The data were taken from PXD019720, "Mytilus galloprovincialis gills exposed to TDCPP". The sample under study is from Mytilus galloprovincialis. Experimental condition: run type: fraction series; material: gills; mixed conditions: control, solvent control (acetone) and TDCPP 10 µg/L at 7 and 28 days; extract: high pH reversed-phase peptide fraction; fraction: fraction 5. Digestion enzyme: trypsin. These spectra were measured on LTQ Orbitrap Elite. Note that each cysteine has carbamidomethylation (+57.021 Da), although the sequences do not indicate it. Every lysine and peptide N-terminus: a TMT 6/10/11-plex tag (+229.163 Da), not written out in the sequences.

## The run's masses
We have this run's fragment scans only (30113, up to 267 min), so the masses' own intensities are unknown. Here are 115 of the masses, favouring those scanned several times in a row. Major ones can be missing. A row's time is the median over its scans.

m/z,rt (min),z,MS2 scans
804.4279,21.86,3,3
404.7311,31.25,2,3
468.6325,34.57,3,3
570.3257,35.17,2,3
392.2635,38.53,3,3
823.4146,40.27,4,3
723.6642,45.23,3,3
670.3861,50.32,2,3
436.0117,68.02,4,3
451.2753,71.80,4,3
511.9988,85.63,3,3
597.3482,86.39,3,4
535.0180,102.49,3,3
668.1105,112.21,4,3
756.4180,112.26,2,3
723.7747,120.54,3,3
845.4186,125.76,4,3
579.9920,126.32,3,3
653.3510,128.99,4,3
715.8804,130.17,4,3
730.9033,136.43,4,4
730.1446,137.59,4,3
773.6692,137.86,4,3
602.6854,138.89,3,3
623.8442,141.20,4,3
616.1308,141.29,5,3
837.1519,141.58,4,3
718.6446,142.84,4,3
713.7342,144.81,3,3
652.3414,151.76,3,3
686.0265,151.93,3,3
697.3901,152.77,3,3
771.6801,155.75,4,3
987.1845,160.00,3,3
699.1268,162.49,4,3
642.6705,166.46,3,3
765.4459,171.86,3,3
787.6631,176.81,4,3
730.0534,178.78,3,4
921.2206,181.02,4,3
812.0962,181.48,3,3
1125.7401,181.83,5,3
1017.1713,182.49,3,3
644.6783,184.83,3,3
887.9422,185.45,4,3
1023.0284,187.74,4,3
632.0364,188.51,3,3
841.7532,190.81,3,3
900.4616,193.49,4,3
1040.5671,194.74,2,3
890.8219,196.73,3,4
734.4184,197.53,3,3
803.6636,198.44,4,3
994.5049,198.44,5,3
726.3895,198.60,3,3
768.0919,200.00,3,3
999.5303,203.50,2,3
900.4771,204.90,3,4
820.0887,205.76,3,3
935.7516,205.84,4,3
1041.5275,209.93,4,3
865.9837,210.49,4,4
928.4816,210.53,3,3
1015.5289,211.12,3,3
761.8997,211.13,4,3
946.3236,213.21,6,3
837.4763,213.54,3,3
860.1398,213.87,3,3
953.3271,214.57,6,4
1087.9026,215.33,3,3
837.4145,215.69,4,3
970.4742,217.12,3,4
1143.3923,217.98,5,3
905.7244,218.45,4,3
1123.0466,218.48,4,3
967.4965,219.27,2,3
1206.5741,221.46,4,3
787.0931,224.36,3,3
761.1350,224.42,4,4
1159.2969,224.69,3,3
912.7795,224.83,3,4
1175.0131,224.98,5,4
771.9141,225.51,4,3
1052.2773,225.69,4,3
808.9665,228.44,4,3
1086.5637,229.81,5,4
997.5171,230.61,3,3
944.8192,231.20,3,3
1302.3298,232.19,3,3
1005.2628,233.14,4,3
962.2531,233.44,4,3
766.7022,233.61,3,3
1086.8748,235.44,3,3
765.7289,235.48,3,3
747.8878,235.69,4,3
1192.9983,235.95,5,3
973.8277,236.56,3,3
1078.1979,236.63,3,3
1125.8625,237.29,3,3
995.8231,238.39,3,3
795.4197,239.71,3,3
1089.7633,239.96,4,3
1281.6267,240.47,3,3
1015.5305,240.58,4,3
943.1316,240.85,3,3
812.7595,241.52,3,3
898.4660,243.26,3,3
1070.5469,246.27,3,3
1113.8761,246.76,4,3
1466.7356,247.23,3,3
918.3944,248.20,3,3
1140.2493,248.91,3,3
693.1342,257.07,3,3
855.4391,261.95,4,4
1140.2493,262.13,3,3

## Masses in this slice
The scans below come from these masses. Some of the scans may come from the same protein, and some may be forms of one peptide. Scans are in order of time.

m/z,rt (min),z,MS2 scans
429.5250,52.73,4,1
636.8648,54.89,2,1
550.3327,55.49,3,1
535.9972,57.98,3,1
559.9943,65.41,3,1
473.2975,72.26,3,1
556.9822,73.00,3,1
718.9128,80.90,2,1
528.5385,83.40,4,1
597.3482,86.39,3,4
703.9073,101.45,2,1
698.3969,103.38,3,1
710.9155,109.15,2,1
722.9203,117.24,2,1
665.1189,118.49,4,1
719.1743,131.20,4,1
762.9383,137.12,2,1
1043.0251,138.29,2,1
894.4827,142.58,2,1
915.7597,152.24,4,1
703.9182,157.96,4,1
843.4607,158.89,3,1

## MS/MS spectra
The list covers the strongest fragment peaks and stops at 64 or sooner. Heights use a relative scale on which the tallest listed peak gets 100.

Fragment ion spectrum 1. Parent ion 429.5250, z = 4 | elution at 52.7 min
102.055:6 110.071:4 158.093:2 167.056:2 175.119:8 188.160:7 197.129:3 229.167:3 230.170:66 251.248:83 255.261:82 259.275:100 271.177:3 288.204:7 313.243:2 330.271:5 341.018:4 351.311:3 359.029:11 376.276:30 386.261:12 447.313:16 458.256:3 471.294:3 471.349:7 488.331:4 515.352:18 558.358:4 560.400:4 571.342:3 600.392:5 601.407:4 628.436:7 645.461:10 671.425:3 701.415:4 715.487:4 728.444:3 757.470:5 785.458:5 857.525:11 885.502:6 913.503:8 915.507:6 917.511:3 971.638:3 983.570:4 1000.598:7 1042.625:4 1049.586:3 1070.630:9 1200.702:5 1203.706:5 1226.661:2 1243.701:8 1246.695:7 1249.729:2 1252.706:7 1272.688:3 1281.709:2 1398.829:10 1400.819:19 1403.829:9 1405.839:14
Peptide candidates:
#1 GKAPEEIRK (confidence 0.90)
From: S-phase kinase-associated protein 1 (MGAL_10B079707, A0A8B6GBX1)
Peak annotations: y1 (376.28) | y3 (645.46) | y6 (1000.60) | b3 (715.49) | b5++ (471.29) | b6 (1070.63) | y2-NH3 (515.35) | y3-NH3 (628.44) | y4-NH3 (757.47) | y6-NH3 (983.57) | a6 (1042.63) | Imm-E (102.06) | cleaved tag (230.17)

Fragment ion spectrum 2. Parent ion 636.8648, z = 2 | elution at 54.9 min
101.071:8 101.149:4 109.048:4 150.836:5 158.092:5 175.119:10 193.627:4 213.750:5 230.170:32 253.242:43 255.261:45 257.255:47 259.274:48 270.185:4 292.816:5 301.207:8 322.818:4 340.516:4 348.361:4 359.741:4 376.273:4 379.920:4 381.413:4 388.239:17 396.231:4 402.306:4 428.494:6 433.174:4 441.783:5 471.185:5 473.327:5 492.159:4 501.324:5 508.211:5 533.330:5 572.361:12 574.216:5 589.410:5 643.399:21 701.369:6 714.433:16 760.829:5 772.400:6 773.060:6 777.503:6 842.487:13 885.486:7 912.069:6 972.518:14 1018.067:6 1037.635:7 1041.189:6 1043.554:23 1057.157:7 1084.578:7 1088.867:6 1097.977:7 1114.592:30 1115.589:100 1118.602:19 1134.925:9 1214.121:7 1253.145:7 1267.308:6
Peptide candidates:
#1 ASIAAAQQAGR (confidence 0.99)
From: Type II protein arginine methyltransferase (MGAL_10B092795, A0A8B6BMR9)
Peak annotations: y1 (175.12) | y7 (701.37) | y8 (772.40) | y9 (885.49) | y10 (972.52) | b1 (301.21) | b2 (388.24) | b3 (501.32) | b4 (572.36) | b5 (643.40) | b6 (714.43) | b7 (842.49) | y1-NH3 (158.09) | a3 (473.33) | Imm-Q (101.07) | cleaved tag (230.17)

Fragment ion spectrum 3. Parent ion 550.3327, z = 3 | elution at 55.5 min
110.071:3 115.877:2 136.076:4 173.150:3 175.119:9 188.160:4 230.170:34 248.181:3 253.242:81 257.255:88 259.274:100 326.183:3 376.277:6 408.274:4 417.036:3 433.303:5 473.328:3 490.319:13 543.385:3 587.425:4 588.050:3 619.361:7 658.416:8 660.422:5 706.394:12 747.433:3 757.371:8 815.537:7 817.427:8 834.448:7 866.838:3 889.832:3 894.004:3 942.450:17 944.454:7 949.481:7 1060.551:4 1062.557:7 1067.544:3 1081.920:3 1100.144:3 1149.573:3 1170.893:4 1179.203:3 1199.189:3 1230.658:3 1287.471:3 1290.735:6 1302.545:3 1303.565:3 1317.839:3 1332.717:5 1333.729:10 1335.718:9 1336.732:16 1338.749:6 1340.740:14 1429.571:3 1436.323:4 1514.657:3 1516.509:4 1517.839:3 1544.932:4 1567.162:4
Peptide candidates:
#1 KLDQSEGGK (confidence 0.90)
From: Type II protein arginine methyltransferase (MGAL_10B092795, A0A8B6BMR9)
Peak annotations: y1 (376.28) | y2 (433.30) | y3 (490.32) | y4 (619.36) | y5 (706.39) | y6 (834.45) | y7 (949.48) | y8 (1062.56) | b1 (587.43) | b3 (815.54) | b3++ (408.27) | y6-NH3 (817.43) | cleaved tag (230.17)

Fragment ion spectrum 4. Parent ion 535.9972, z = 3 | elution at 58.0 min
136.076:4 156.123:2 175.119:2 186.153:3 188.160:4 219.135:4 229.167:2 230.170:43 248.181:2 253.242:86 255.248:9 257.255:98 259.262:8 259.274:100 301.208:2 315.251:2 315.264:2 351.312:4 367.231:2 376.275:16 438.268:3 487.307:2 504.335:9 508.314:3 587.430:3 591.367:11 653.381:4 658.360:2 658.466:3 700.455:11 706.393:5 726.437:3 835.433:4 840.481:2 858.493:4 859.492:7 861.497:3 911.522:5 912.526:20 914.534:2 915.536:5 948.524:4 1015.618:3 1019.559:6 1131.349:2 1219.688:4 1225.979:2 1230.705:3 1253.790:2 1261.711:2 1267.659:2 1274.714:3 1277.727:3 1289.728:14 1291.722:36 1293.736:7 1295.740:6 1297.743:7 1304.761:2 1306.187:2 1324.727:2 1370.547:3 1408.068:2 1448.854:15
Peptide candidates:
#1 KALEDSQK (confidence 0.90)
From: Myosin heavy chain (MGAL_10B062845, A0A8B6EPW8)
Peak annotations: y1 (376.28) | y2 (504.34) | y3 (591.37) | y4 (706.39) | y5 (835.43) | y6 (948.52) | y7 (1019.56) | b1 (587.43) | b2 (658.47) | b5 (1015.62) | b5++ (508.31) | b7 (1230.71) | y2-NH3 (487.31) | cleaved tag (230.17)

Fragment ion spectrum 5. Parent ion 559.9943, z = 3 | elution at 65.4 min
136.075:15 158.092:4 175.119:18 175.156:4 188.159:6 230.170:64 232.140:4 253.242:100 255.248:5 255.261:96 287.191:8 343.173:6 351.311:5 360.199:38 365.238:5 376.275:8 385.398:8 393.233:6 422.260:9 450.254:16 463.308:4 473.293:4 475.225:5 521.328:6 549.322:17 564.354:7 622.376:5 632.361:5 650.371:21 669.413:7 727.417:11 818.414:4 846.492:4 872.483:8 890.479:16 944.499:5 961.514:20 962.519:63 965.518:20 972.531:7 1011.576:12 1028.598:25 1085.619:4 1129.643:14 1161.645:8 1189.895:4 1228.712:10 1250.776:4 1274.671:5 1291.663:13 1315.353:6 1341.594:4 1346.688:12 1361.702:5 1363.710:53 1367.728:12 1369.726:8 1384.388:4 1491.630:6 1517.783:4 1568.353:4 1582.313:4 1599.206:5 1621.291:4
Peptide candidates:
#1 GYVTPVKDQGR (confidence 0.99)
From: a variant or close relative of Cathepsin L (MGAL_10B048562, A0A8B6ERX1)
Peak annotations: y1 (175.12) | y2 (232.14) | y3 (360.20) | y4 (475.23) | y7 (1028.60) | y8 (1129.64) | y9 (1228.71) | b1 (287.19) | b2 (450.25) | b3 (549.32) | b4 (650.37) | b6 (846.49) | y1-NH3 (158.09) | y3-NH3 (343.17) | y7-NH3 (1011.58) | b4-H2O (632.36) | a2 (422.26) | a3 (521.33) | a4 (622.38) | int. PVKD (669.41) | Imm-Y (136.08) | cleaved tag (230.17)

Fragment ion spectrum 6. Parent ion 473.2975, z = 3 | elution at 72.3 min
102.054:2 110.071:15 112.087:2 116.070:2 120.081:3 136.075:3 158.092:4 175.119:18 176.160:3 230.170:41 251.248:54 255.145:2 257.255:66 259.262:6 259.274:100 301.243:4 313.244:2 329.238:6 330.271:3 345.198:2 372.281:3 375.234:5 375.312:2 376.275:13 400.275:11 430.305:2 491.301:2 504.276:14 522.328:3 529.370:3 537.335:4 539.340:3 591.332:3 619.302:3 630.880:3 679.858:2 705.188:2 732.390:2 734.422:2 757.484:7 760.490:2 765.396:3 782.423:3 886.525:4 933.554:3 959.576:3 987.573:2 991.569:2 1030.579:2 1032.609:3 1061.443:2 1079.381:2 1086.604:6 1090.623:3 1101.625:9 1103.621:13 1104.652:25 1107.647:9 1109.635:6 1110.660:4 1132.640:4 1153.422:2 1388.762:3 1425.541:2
Peptide candidates:
#1 VKLDETVR (confidence 0.90)
From: DNA helicase (MGAL_10B081820, A0A8B6G8E2)
Peak annotations: y1 (175.12) | y3 (375.23) | y4 (504.28) | y5 (619.30) | y6 (732.39) | b1 (329.24) | b5++ (522.33) | y1-NH3 (158.09) | a1 (301.24) | Imm-E (102.05) | Imm-R-NH3 (112.09) | cleaved tag (230.17)

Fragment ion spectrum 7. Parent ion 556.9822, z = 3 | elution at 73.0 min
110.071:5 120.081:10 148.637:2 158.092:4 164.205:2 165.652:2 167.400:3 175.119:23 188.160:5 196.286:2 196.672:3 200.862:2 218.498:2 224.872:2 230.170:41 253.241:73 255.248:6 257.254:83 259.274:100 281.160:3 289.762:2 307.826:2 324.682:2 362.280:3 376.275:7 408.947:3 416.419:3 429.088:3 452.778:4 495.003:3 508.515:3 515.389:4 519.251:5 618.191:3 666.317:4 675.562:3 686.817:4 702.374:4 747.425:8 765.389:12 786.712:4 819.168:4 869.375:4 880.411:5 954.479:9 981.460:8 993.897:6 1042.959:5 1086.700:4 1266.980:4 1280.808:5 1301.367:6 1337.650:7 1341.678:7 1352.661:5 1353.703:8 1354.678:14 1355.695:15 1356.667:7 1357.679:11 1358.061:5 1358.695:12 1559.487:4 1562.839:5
Peptide candidates:
#1 TKTDVFTNER (confidence 0.90)
From: Hypoxia up-regulated protein 1 (MGAL_10B092176A, A0A8B6D4X4)
Peak annotations: y1 (175.12) | y4 (519.25) | y5 (666.32) | y6 (765.39) | y7 (880.41) | y8 (981.46) | b4++ (452.78) | y1-NH3 (158.09) | Imm-F (120.08) | cleaved tag (230.17)

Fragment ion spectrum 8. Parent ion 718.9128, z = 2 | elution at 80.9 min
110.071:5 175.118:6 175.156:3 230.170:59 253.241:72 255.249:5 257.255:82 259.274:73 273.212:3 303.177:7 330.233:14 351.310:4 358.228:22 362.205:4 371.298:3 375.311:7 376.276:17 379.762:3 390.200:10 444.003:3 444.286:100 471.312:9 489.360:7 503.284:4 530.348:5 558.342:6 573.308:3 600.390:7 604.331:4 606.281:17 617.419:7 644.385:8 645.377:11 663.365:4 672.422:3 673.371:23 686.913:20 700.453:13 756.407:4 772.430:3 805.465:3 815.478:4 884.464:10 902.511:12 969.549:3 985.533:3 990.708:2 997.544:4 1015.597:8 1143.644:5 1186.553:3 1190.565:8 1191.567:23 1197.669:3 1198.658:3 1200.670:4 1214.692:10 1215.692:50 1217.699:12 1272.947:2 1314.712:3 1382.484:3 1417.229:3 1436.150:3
Peptide candidates:
#1 QLSDM(+15.99)QIK (confidence 0.90)
From: Myosin heavy chain (MGAL_10B062845, A0A8B6EPW8)
Peak annotations: y1 (376.28) | y2 (489.36) | y3 (617.42) | b1 (358.23) | b2 (471.31) | b3 (558.34) | b4 (673.37) | y3-NH3 (600.39) | y4-CH4SO (700.45) | y5-CH4SO (815.48) | y6-CH4SO (902.51) | y7-CH4SO (1015.60) | b5-CH4SO (756.41) | b6-CH4SO (884.46) | b7-CH4SO (997.54) | a1 (330.23) | a3 (530.35) | a4 (645.38) | precursor-CH4SO++ (686.91) | cleaved tag (230.17)

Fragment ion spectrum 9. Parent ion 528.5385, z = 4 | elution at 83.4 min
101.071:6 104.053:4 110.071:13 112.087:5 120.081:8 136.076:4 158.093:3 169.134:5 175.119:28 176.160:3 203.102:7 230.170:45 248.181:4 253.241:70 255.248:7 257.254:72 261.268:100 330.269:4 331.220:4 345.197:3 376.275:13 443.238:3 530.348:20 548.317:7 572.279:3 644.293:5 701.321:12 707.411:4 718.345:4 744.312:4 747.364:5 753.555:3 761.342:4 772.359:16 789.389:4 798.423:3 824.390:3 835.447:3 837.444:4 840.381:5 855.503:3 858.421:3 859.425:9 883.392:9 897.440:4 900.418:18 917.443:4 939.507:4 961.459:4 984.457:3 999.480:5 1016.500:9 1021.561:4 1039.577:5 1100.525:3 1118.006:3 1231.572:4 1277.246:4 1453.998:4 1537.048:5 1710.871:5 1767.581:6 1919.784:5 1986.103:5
Peptide candidates:
#1 FKEMTVQAEEERR (confidence 0.99)
From: Myosin heavy chain (MGAL_10B062845, A0A8B6EPW8)
Peak annotations: y1 (175.12) | y2 (331.22) | y5 (718.35) | y6 (789.39) | y7 (917.44) | b5++ (548.32) | y1-NH3 (158.09) | y3-NH3 (443.24) | y4-NH3 (572.28) | y5-NH3 (701.32) | y6-NH3 (772.36) | y7-NH3 (900.42) | y8-NH3 (999.48) | y9-NH3 (1100.53) | y10-NH3 (1231.57) | Imm-Q (101.07) | Imm-M (104.05) | Imm-R-NH3 (112.09) | Imm-F (120.08) | cleaved tag (230.17)

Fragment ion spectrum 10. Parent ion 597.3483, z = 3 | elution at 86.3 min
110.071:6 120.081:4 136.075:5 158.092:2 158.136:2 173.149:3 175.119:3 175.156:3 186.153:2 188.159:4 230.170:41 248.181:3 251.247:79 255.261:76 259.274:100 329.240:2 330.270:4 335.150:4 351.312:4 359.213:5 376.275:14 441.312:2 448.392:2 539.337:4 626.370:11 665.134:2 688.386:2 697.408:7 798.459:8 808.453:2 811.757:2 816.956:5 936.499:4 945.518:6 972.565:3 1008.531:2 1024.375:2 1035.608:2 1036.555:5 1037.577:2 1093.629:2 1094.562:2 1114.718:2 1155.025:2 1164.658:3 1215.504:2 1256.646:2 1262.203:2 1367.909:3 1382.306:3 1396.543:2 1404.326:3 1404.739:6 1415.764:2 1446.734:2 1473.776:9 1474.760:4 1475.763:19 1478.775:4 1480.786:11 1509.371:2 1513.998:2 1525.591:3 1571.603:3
Peptide candidates:
#1 EKEFTASYK (confidence 0.90)
From: Uncharacterized protein (MGAL_10B007002, A0A8B6GFL2)
Peak annotations: y1 (376.28) | y2 (539.34) | y3 (626.37) | y4 (697.41) | y5 (798.46) | y6 (945.52) | b1 (359.21) | b5 (1093.63) | b6 (1164.66) | Imm-F (120.08) | Imm-Y (136.08) | cleaved tag (230.17)

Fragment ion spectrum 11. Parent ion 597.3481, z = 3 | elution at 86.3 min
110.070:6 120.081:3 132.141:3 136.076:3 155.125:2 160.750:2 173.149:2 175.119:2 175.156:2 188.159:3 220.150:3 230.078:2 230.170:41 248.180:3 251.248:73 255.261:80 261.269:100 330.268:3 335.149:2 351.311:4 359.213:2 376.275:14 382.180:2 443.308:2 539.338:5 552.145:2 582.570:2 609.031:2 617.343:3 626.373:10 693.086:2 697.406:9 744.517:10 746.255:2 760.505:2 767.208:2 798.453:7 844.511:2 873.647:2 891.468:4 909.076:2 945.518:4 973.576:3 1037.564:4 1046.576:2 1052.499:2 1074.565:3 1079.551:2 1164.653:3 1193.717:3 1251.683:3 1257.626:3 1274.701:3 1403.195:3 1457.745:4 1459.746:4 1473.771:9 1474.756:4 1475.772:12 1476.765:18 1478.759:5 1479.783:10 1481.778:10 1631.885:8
Same precursor as scan 10 and at about the same time. The peaks in common include that scan's b1, b6, y1, y2, y3, y4, y5 and y6.
Peptide candidates:
#1 EKEFTASYK (confidence 0.90)
From: Uncharacterized protein (MGAL_10B007002, A0A8B6GFL2)
Peak annotations: y1 (376.28) | y2 (539.34) | y3 (626.37) | y4 (697.41) | y5 (798.45) | y6 (945.52) | y7 (1074.57) | b1 (359.21) | b6 (1164.65) | b7-H2O++ (617.34) | Imm-F (120.08) | Imm-Y (136.08) | cleaved tag (230.17)

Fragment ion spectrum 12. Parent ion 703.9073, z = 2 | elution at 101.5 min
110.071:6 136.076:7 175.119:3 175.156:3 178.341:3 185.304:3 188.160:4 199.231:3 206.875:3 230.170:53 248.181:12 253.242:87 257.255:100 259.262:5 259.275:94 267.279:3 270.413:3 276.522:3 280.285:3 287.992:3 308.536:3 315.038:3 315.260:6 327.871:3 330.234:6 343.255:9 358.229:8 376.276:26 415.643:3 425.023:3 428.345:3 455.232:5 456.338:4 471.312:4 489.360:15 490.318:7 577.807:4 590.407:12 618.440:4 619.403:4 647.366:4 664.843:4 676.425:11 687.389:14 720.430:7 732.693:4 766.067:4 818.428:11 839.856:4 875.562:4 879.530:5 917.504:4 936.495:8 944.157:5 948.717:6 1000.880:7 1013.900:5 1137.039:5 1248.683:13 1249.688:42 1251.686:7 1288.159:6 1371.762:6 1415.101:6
Peptide candidates:
#1 QLSEMVNK (confidence 0.90)
From: Acetyl-coenzyme A synthetase (MGAL_10B012949, A0A8B6CTX1)
Peak annotations: y1 (376.28) | y2 (490.32) | y4 (720.43) | y6 (936.50) | b1 (358.23) | b2 (471.31) | b4 (687.39) | b5 (818.43) | b6 (917.50) | a1 (330.23) | cleaved tag (230.17)

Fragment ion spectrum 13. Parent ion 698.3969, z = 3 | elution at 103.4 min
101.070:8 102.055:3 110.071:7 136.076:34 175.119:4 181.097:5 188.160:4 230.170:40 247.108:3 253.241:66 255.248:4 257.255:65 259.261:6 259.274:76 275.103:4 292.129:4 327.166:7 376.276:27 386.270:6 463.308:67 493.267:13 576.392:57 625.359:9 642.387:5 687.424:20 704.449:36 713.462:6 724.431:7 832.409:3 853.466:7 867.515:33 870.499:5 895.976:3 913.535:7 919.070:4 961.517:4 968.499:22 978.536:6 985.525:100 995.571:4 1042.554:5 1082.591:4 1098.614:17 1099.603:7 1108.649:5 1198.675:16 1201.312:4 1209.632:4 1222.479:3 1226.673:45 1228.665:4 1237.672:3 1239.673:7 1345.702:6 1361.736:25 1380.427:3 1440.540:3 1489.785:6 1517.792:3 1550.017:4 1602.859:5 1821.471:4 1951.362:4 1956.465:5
Peptide candidates:
#1 RQQVEDLQYQLSK (confidence 0.99)
From: Myosin heavy chain (MGAL_10B062845, A0A8B6EPW8)
Peak annotations: y1 (376.28) | y2 (463.31) | y3 (576.39) | y4 (704.45) | y5 (867.52) | y6 (995.57) | y7 (1108.65) | b1 (386.27) | b3 (642.39) | b5 (870.50) | b6 (985.53) | b6++ (493.27) | b7 (1098.61) | b8 (1226.67) | b10 (1517.79) | y4-NH3 (687.42) | y6-NH3 (978.54) | b3-NH3 (625.36) | b4-NH3 (724.43) | b5-NH3 (853.47) | b6-NH3 (968.50) | b8-NH3 (1209.63) | a8 (1198.68) | int. QY (292.13) | Imm-Q (101.07) | Imm-E (102.06) | Imm-Y (136.08) | cleaved tag (230.17)

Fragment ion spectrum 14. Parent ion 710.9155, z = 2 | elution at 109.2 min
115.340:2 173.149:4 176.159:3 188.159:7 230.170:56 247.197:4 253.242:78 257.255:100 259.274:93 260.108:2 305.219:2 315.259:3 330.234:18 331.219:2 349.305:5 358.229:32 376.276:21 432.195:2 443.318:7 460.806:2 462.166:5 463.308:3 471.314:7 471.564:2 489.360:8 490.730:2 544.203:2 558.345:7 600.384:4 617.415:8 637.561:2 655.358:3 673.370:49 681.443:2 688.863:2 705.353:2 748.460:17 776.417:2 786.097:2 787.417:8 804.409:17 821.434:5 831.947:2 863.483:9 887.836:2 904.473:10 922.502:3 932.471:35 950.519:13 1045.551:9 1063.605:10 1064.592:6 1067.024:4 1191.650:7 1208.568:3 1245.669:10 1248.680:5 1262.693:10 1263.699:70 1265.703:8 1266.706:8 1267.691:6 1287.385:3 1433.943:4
Relative to scan 8, this peptide measures about 15.99 Da lighter. Shared peaks include that scan's b1, b2, b3, b4, y1, y2 and y3.
Peptide candidates:
#1 QLSDMQIK (confidence 0.99)
From: Myosin heavy chain (MGAL_10B062845, A0A8B6EPW8)
Peak annotations: y1 (376.28) | y2 (489.36) | y3 (617.42) | y4 (748.46) | y5 (863.48) | y6 (950.52) | y7 (1063.61) | b1 (358.23) | b2 (471.31) | b3 (558.35) | b4 (673.37) | b5 (804.41) | b6 (932.47) | b7 (1045.55) | y3-NH3 (600.38) | b4-H2O (655.36) | a1 (330.23) | a2 (443.32) | a5 (776.42) | a6 (904.47) | int. SDMQ (462.17) | cleaved tag (230.17)

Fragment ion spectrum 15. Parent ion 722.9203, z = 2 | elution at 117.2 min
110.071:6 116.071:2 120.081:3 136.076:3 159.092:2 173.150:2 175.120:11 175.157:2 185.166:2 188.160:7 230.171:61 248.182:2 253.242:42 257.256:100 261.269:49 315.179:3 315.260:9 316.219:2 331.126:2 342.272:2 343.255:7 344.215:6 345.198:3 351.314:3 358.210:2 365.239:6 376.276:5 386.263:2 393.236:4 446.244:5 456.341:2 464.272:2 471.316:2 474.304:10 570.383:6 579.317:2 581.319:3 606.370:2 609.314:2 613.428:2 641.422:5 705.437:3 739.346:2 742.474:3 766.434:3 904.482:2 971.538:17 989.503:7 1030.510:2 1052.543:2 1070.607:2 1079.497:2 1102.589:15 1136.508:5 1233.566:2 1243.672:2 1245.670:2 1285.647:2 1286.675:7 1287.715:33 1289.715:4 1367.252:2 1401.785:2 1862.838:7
Peptide candidates:
#1 ILNATNDVISR (confidence 0.99)
From: DZIP3-like HEPN domain-containing protein (MGAL_10B077132, A0A8B6EI24)
Peak annotations: y1 (175.12) | y4 (474.30) | y9 (989.50) | y10 (1102.59) | b1 (343.26) | b2 (456.34) | b3 (570.38) | b4 (641.42) | b5 (742.47) | b7 (971.54) | b8 (1070.61) | y3-NH3 (358.21) | a1 (315.26) | a4 (613.43) | cleaved tag (230.17)

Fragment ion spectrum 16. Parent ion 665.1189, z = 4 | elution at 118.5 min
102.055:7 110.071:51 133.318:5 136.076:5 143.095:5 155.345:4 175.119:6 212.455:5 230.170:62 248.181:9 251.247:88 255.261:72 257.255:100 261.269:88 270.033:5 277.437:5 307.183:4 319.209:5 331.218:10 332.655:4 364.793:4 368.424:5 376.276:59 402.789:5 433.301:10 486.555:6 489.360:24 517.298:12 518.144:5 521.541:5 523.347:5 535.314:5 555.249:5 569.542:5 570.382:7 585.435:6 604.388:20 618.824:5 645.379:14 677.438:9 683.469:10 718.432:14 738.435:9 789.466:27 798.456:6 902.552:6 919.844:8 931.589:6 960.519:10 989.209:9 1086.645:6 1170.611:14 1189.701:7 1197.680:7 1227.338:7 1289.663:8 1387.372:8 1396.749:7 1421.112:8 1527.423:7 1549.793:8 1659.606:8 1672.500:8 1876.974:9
Peptide candidates:
#1 MKQTLEHENADLANDLK (confidence 0.90)
From: Myosin heavy chain (MGAL_10B062845, A0A8B6EPW8)
Peak annotations: y1 (376.28) | y2 (489.36) | y3 (604.39) | y4 (718.43) | y5 (789.47) | y6 (902.55) | b6 (1189.70) | Imm-E (102.06) | Imm-H (110.07) | cleaved tag (230.17)

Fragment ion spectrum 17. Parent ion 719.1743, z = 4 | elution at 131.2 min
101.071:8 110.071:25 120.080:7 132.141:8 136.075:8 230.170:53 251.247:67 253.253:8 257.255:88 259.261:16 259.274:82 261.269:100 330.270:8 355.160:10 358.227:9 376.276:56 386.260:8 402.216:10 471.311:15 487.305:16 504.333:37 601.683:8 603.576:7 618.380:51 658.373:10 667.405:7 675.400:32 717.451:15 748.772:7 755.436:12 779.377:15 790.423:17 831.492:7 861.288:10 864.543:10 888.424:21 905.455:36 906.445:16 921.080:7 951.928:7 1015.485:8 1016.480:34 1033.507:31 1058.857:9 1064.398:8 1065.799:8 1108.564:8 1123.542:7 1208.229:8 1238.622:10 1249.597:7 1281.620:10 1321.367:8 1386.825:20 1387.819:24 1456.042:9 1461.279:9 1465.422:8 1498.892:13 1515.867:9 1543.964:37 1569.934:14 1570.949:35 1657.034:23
Peptide candidates:
#1 IKKLEEDLAIQDDGNQK (confidence 0.99)
From: Myosin heavy chain (MGAL_10B062845, A0A8B6EPW8)
Peak annotations: y1 (376.28) | y2 (504.33) | y3 (618.38) | y4 (675.40) | y5 (790.42) | y6 (905.46) | y7 (1033.51) | b7 (1543.96) | b8 (1657.03) | b9++ (864.54) | b10++ (921.08) | y2-NH3 (487.31) | y4-NH3 (658.37) | y6-NH3 (888.42) | y7-H2O (1015.49) | y7-NH3 (1016.48) | y12-NH3++ (779.38) | Imm-Q (101.07) | cleaved tag (230.17)

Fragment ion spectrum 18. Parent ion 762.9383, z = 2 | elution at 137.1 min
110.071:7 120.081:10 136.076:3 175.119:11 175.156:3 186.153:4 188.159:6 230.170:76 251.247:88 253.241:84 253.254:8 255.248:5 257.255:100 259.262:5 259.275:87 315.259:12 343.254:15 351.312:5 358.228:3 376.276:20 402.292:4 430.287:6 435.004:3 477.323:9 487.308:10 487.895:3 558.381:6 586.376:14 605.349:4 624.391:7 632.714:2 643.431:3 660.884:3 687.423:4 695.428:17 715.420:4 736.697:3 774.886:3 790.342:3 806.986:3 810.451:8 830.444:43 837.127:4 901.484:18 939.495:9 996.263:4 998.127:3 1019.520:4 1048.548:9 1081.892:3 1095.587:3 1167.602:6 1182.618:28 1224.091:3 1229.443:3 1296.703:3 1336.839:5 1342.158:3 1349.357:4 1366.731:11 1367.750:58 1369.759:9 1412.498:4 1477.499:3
Peptide candidates:
#1 LSGVEDAFTK (confidence 0.99)
From: Hypoxia up-regulated protein 1 (MGAL_10B092176A, A0A8B6D4X4)
Peak annotations: y1 (376.28) | y2 (477.32) | y3 (624.39) | y4 (695.43) | y5 (810.45) | y6 (939.50) | y8 (1095.59) | y9 (1182.62) | b1 (343.25) | b2 (430.29) | b3 (487.31) | b4 (586.38) | b5 (715.42) | b6 (830.44) | b7 (901.48) | b8 (1048.55) | a1 (315.26) | a2 (402.29) | a4 (558.38) | a5 (687.42) | Imm-F (120.08) | cleaved tag (230.17)

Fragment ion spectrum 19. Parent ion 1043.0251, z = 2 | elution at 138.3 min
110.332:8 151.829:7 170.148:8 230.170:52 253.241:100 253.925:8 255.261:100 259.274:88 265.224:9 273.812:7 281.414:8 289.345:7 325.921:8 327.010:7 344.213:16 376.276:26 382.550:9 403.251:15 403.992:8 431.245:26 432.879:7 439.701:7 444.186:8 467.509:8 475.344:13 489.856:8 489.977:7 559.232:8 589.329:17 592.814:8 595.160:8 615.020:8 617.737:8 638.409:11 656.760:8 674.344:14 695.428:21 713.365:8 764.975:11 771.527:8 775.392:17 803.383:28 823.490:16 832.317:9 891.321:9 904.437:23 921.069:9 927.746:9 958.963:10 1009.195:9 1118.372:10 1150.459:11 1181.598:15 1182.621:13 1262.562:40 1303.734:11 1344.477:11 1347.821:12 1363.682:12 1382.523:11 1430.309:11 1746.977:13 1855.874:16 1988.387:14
Peptide candidates:
#1 NSWGETWGDQGYVK (confidence 0.99)
From: Cathepsin L (MGAL_10B048562, A0A8B6ERX1)
Peak annotations: y1 (376.28) | y2 (475.34) | y3 (638.41) | y4 (695.43) | y5 (823.49) | b1 (344.21) | b2 (431.25) | b4 (674.34) | b5 (803.38) | b6 (904.44) | b9 (1262.56) | a2 (403.25) | a3 (589.33) | a5 (775.39) | cleaved tag (230.17)

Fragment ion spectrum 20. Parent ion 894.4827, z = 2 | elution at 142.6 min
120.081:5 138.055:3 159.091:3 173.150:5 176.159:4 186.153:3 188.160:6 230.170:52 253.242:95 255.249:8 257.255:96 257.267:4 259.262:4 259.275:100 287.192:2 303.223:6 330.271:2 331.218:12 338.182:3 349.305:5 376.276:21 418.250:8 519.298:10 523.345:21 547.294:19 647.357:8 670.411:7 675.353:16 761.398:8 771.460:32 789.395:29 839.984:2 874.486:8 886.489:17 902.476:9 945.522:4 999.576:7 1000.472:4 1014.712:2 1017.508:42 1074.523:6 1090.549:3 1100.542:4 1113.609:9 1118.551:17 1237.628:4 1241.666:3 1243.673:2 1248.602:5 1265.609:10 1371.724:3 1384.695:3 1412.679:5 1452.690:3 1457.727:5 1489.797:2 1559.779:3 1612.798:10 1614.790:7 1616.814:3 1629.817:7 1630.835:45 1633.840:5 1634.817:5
Peptide candidates:
#1 TSEQNLDTFFK (confidence 0.99)
From: Arachidonate 5-lipoxygenase (MGAL_10B062342, A0A8B6CA31)
Peak annotations: y1 (376.28) | y2 (523.35) | y3 (670.41) | y4 (771.46) | y5 (886.49) | y6 (999.58) | y7 (1113.61) | y8 (1241.67) | y10 (1457.73) | b1 (331.22) | b2 (418.25) | b3 (547.29) | b4 (675.35) | b5 (789.40) | b6 (902.48) | b7 (1017.51) | b8 (1118.55) | b9 (1265.61) | b10 (1412.68) | b7-NH3 (1000.47) | b8-H2O (1100.54) | b9-NH3 (1248.60) | a1 (303.22) | a3 (519.30) | a4 (647.36) | a5 (761.40) | a6 (874.49) | a9 (1237.63) | a10 (1384.70) | Imm-F (120.08) | cleaved tag (230.17)

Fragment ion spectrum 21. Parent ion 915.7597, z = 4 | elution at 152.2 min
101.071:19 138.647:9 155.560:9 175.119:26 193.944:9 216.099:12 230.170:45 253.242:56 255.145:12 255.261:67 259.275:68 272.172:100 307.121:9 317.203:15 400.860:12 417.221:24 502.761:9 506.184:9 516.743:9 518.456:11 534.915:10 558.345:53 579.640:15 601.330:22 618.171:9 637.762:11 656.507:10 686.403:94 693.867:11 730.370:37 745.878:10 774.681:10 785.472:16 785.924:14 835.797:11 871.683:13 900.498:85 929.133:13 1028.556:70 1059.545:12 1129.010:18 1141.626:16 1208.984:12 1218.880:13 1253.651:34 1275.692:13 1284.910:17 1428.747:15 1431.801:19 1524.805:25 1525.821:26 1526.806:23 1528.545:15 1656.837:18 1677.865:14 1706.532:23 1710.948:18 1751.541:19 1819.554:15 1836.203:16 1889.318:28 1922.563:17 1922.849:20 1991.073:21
Peptide candidates:
#1 SQLQVDQLTADLNSEKTVTQKLDNQR (confidence 0.90)
From: Myosin heavy chain (MGAL_10B062845, A0A8B6EPW8)
Peak annotations: y1 (175.12) | y3 (417.22) | y10 (1431.80) | b1 (317.20) | b3 (558.35) | b4 (686.40) | b5 (785.47) | b6 (900.50) | b7 (1028.56) | b11 (1428.75) | b12-NH3 (1524.81) | Imm-Q (101.07) | cleaved tag (230.17) | b12-NH3 isotope (1525.82)

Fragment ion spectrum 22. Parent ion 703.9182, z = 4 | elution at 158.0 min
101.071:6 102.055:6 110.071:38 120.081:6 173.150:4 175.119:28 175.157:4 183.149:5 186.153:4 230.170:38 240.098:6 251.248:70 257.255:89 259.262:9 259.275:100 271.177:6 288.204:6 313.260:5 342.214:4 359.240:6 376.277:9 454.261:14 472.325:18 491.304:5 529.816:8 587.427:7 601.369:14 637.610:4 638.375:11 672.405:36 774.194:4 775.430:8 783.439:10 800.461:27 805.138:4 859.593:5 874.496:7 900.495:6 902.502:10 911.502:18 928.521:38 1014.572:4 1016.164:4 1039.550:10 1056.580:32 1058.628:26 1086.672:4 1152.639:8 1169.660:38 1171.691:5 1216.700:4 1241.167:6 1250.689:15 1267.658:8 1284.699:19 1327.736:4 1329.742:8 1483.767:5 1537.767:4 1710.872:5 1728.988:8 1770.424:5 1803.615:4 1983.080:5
Peptide candidates:
#1 KLENDIKDLQQQAELAIR (confidence 0.99)
From: Myosin heavy chain (MGAL_10B062845, A0A8B6EPW8)
Peak annotations: y1 (175.12) | y2 (288.20) | y3 (359.24) | y4 (472.33) | y5 (601.37) | y6 (672.41) | y7 (800.46) | y8 (928.52) | y9 (1056.58) | y10 (1169.66) | y11 (1284.70) | b1 (587.43) | b5 (1058.63) | b5++ (529.82) | y2-NH3 (271.18) | y3-NH3 (342.21) | y7-NH3 (783.44) | y8-NH3 (911.50) | y9-NH3 (1039.55) | y10-NH3 (1152.64) | y11-NH3 (1267.66) | Imm-Q (101.07) | Imm-E (102.06) | cleaved tag (230.17)

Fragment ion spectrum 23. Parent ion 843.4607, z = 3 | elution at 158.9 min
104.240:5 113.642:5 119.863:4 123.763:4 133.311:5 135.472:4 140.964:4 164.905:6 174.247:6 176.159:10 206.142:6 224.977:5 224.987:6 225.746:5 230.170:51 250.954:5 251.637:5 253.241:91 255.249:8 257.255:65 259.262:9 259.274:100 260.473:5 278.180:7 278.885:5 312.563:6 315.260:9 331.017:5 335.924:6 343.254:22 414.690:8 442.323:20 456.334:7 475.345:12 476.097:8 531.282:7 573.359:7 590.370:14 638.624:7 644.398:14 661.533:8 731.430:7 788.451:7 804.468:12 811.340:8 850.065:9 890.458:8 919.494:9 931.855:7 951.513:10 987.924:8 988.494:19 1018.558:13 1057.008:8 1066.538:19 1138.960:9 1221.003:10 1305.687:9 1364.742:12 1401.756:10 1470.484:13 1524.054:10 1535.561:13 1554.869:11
Peptide candidates:
#1 LVMASGYDWKDVDDVK (confidence 0.99)
From: Arachidonate 5-lipoxygenase (MGAL_10B062342, A0A8B6CA31)
Peak annotations: y2 (475.35) | y3 (590.37) | y5 (804.47) | y6 (919.49) | b1 (343.25) | b2 (442.32) | b3 (573.36) | b4 (644.40) | b5 (731.43) | b6 (788.45) | b7 (951.51) | b8 (1066.54) | y11-H2O++ (890.46) | a1 (315.26) | cleaved tag (230.17)

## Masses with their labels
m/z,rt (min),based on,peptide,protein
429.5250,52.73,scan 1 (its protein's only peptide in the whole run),GKAPEEIRK,S-phase kinase-associated protein 1 (A0A8B6GBX1) (rests on one peptide)
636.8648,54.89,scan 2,ASIAAAQQAGR,Type II protein arginine methyltransferase (A0A8B6BMR9)
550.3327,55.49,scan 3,KLDQSEGGK,Type II protein arginine methyltransferase (A0A8B6BMR9)
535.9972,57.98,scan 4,KALEDSQK,Myosin heavy chain (A0A8B6EPW8)
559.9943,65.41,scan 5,GYVTPVKDQGR,a variant or close relative of Cathepsin L (A0A8B6ERX1)
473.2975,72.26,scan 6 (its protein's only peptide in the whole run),VKLDETVR,DNA helicase (A0A8B6G8E2) (rests on one peptide)
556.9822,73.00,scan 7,TKTDVFTNER,Hypoxia up-regulated protein 1 (A0A8B6D4X4)
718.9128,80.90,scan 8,QLSDM(+15.99)QIK,Myosin heavy chain (A0A8B6EPW8)
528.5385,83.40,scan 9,FKEMTVQAEEERR,Myosin heavy chain (A0A8B6EPW8)
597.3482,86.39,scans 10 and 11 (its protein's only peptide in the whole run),EKEFTASYK,Uncharacterized protein (A0A8B6GFL2) (rests on one peptide)
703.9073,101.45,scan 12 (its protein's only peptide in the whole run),QLSEMVNK,Acetyl-coenzyme A synthetase (A0A8B6CTX1) (rests on one peptide)
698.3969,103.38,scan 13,RQQVEDLQYQLSK,Myosin heavy chain (A0A8B6EPW8)
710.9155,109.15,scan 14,QLSDMQIK,Myosin heavy chain (A0A8B6EPW8)
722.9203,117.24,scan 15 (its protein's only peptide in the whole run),ILNATNDVISR,DZIP3-like HEPN domain-containing protein (A0A8B6EI24) (rests on one peptide)
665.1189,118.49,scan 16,MKQTLEHENADLANDLK,Myosin heavy chain (A0A8B6EPW8)
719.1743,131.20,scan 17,IKKLEEDLAIQDDGNQK,Myosin heavy chain (A0A8B6EPW8)
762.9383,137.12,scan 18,LSGVEDAFTK,Hypoxia up-regulated protein 1 (A0A8B6D4X4)
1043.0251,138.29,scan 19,NSWGETWGDQGYVK,Cathepsin L (A0A8B6ERX1)
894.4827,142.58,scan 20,TSEQNLDTFFK,Arachidonate 5-lipoxygenase (A0A8B6CA31)
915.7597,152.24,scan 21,SQLQVDQLTADLNSEKTVTQKLDNQR,Myosin heavy chain (A0A8B6EPW8)
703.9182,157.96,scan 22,KLENDIKDLQQQAELAIR,Myosin heavy chain (A0A8B6EPW8)
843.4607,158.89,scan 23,LVMASGYDWKDVDDVK,Arachidonate 5-lipoxygenase (A0A8B6CA31)

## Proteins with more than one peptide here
- Scans 2 and 3: 2 peptides of Type II protein arginine methyltransferase (MGAL_10B092795, A0A8B6BMR9). These scans cover residues 235-243 and 364-374 of its 628 residues.
- Scans 4, 8, 9, 13, 14, 16, 17, 21 and 22: 8 peptides of Myosin heavy chain (MGAL_10B062845, A0A8B6EPW8). These scans cover residues 505-521, 600-612, 706-713, 750-766, 890-897, 1146-1163, 1287-1312 and 1376-1388 of its 1489 residues.
- Scans 5 and 19: 2 peptides of Cathepsin L (MGAL_10B048562, A0A8B6ERX1) or of its close relatives.
- Scans 7 and 18: 2 peptides of Hypoxia up-regulated protein 1 (MGAL_10B092176A, A0A8B6D4X4). These scans cover residues 286-295 and 512-521 of its 593 residues.
- Scans 20 and 23: 2 peptides of Arachidonate 5-lipoxygenase (MGAL_10B062342, A0A8B6CA31). These scans cover residues 33-43 and 185-200 of its 355 residues.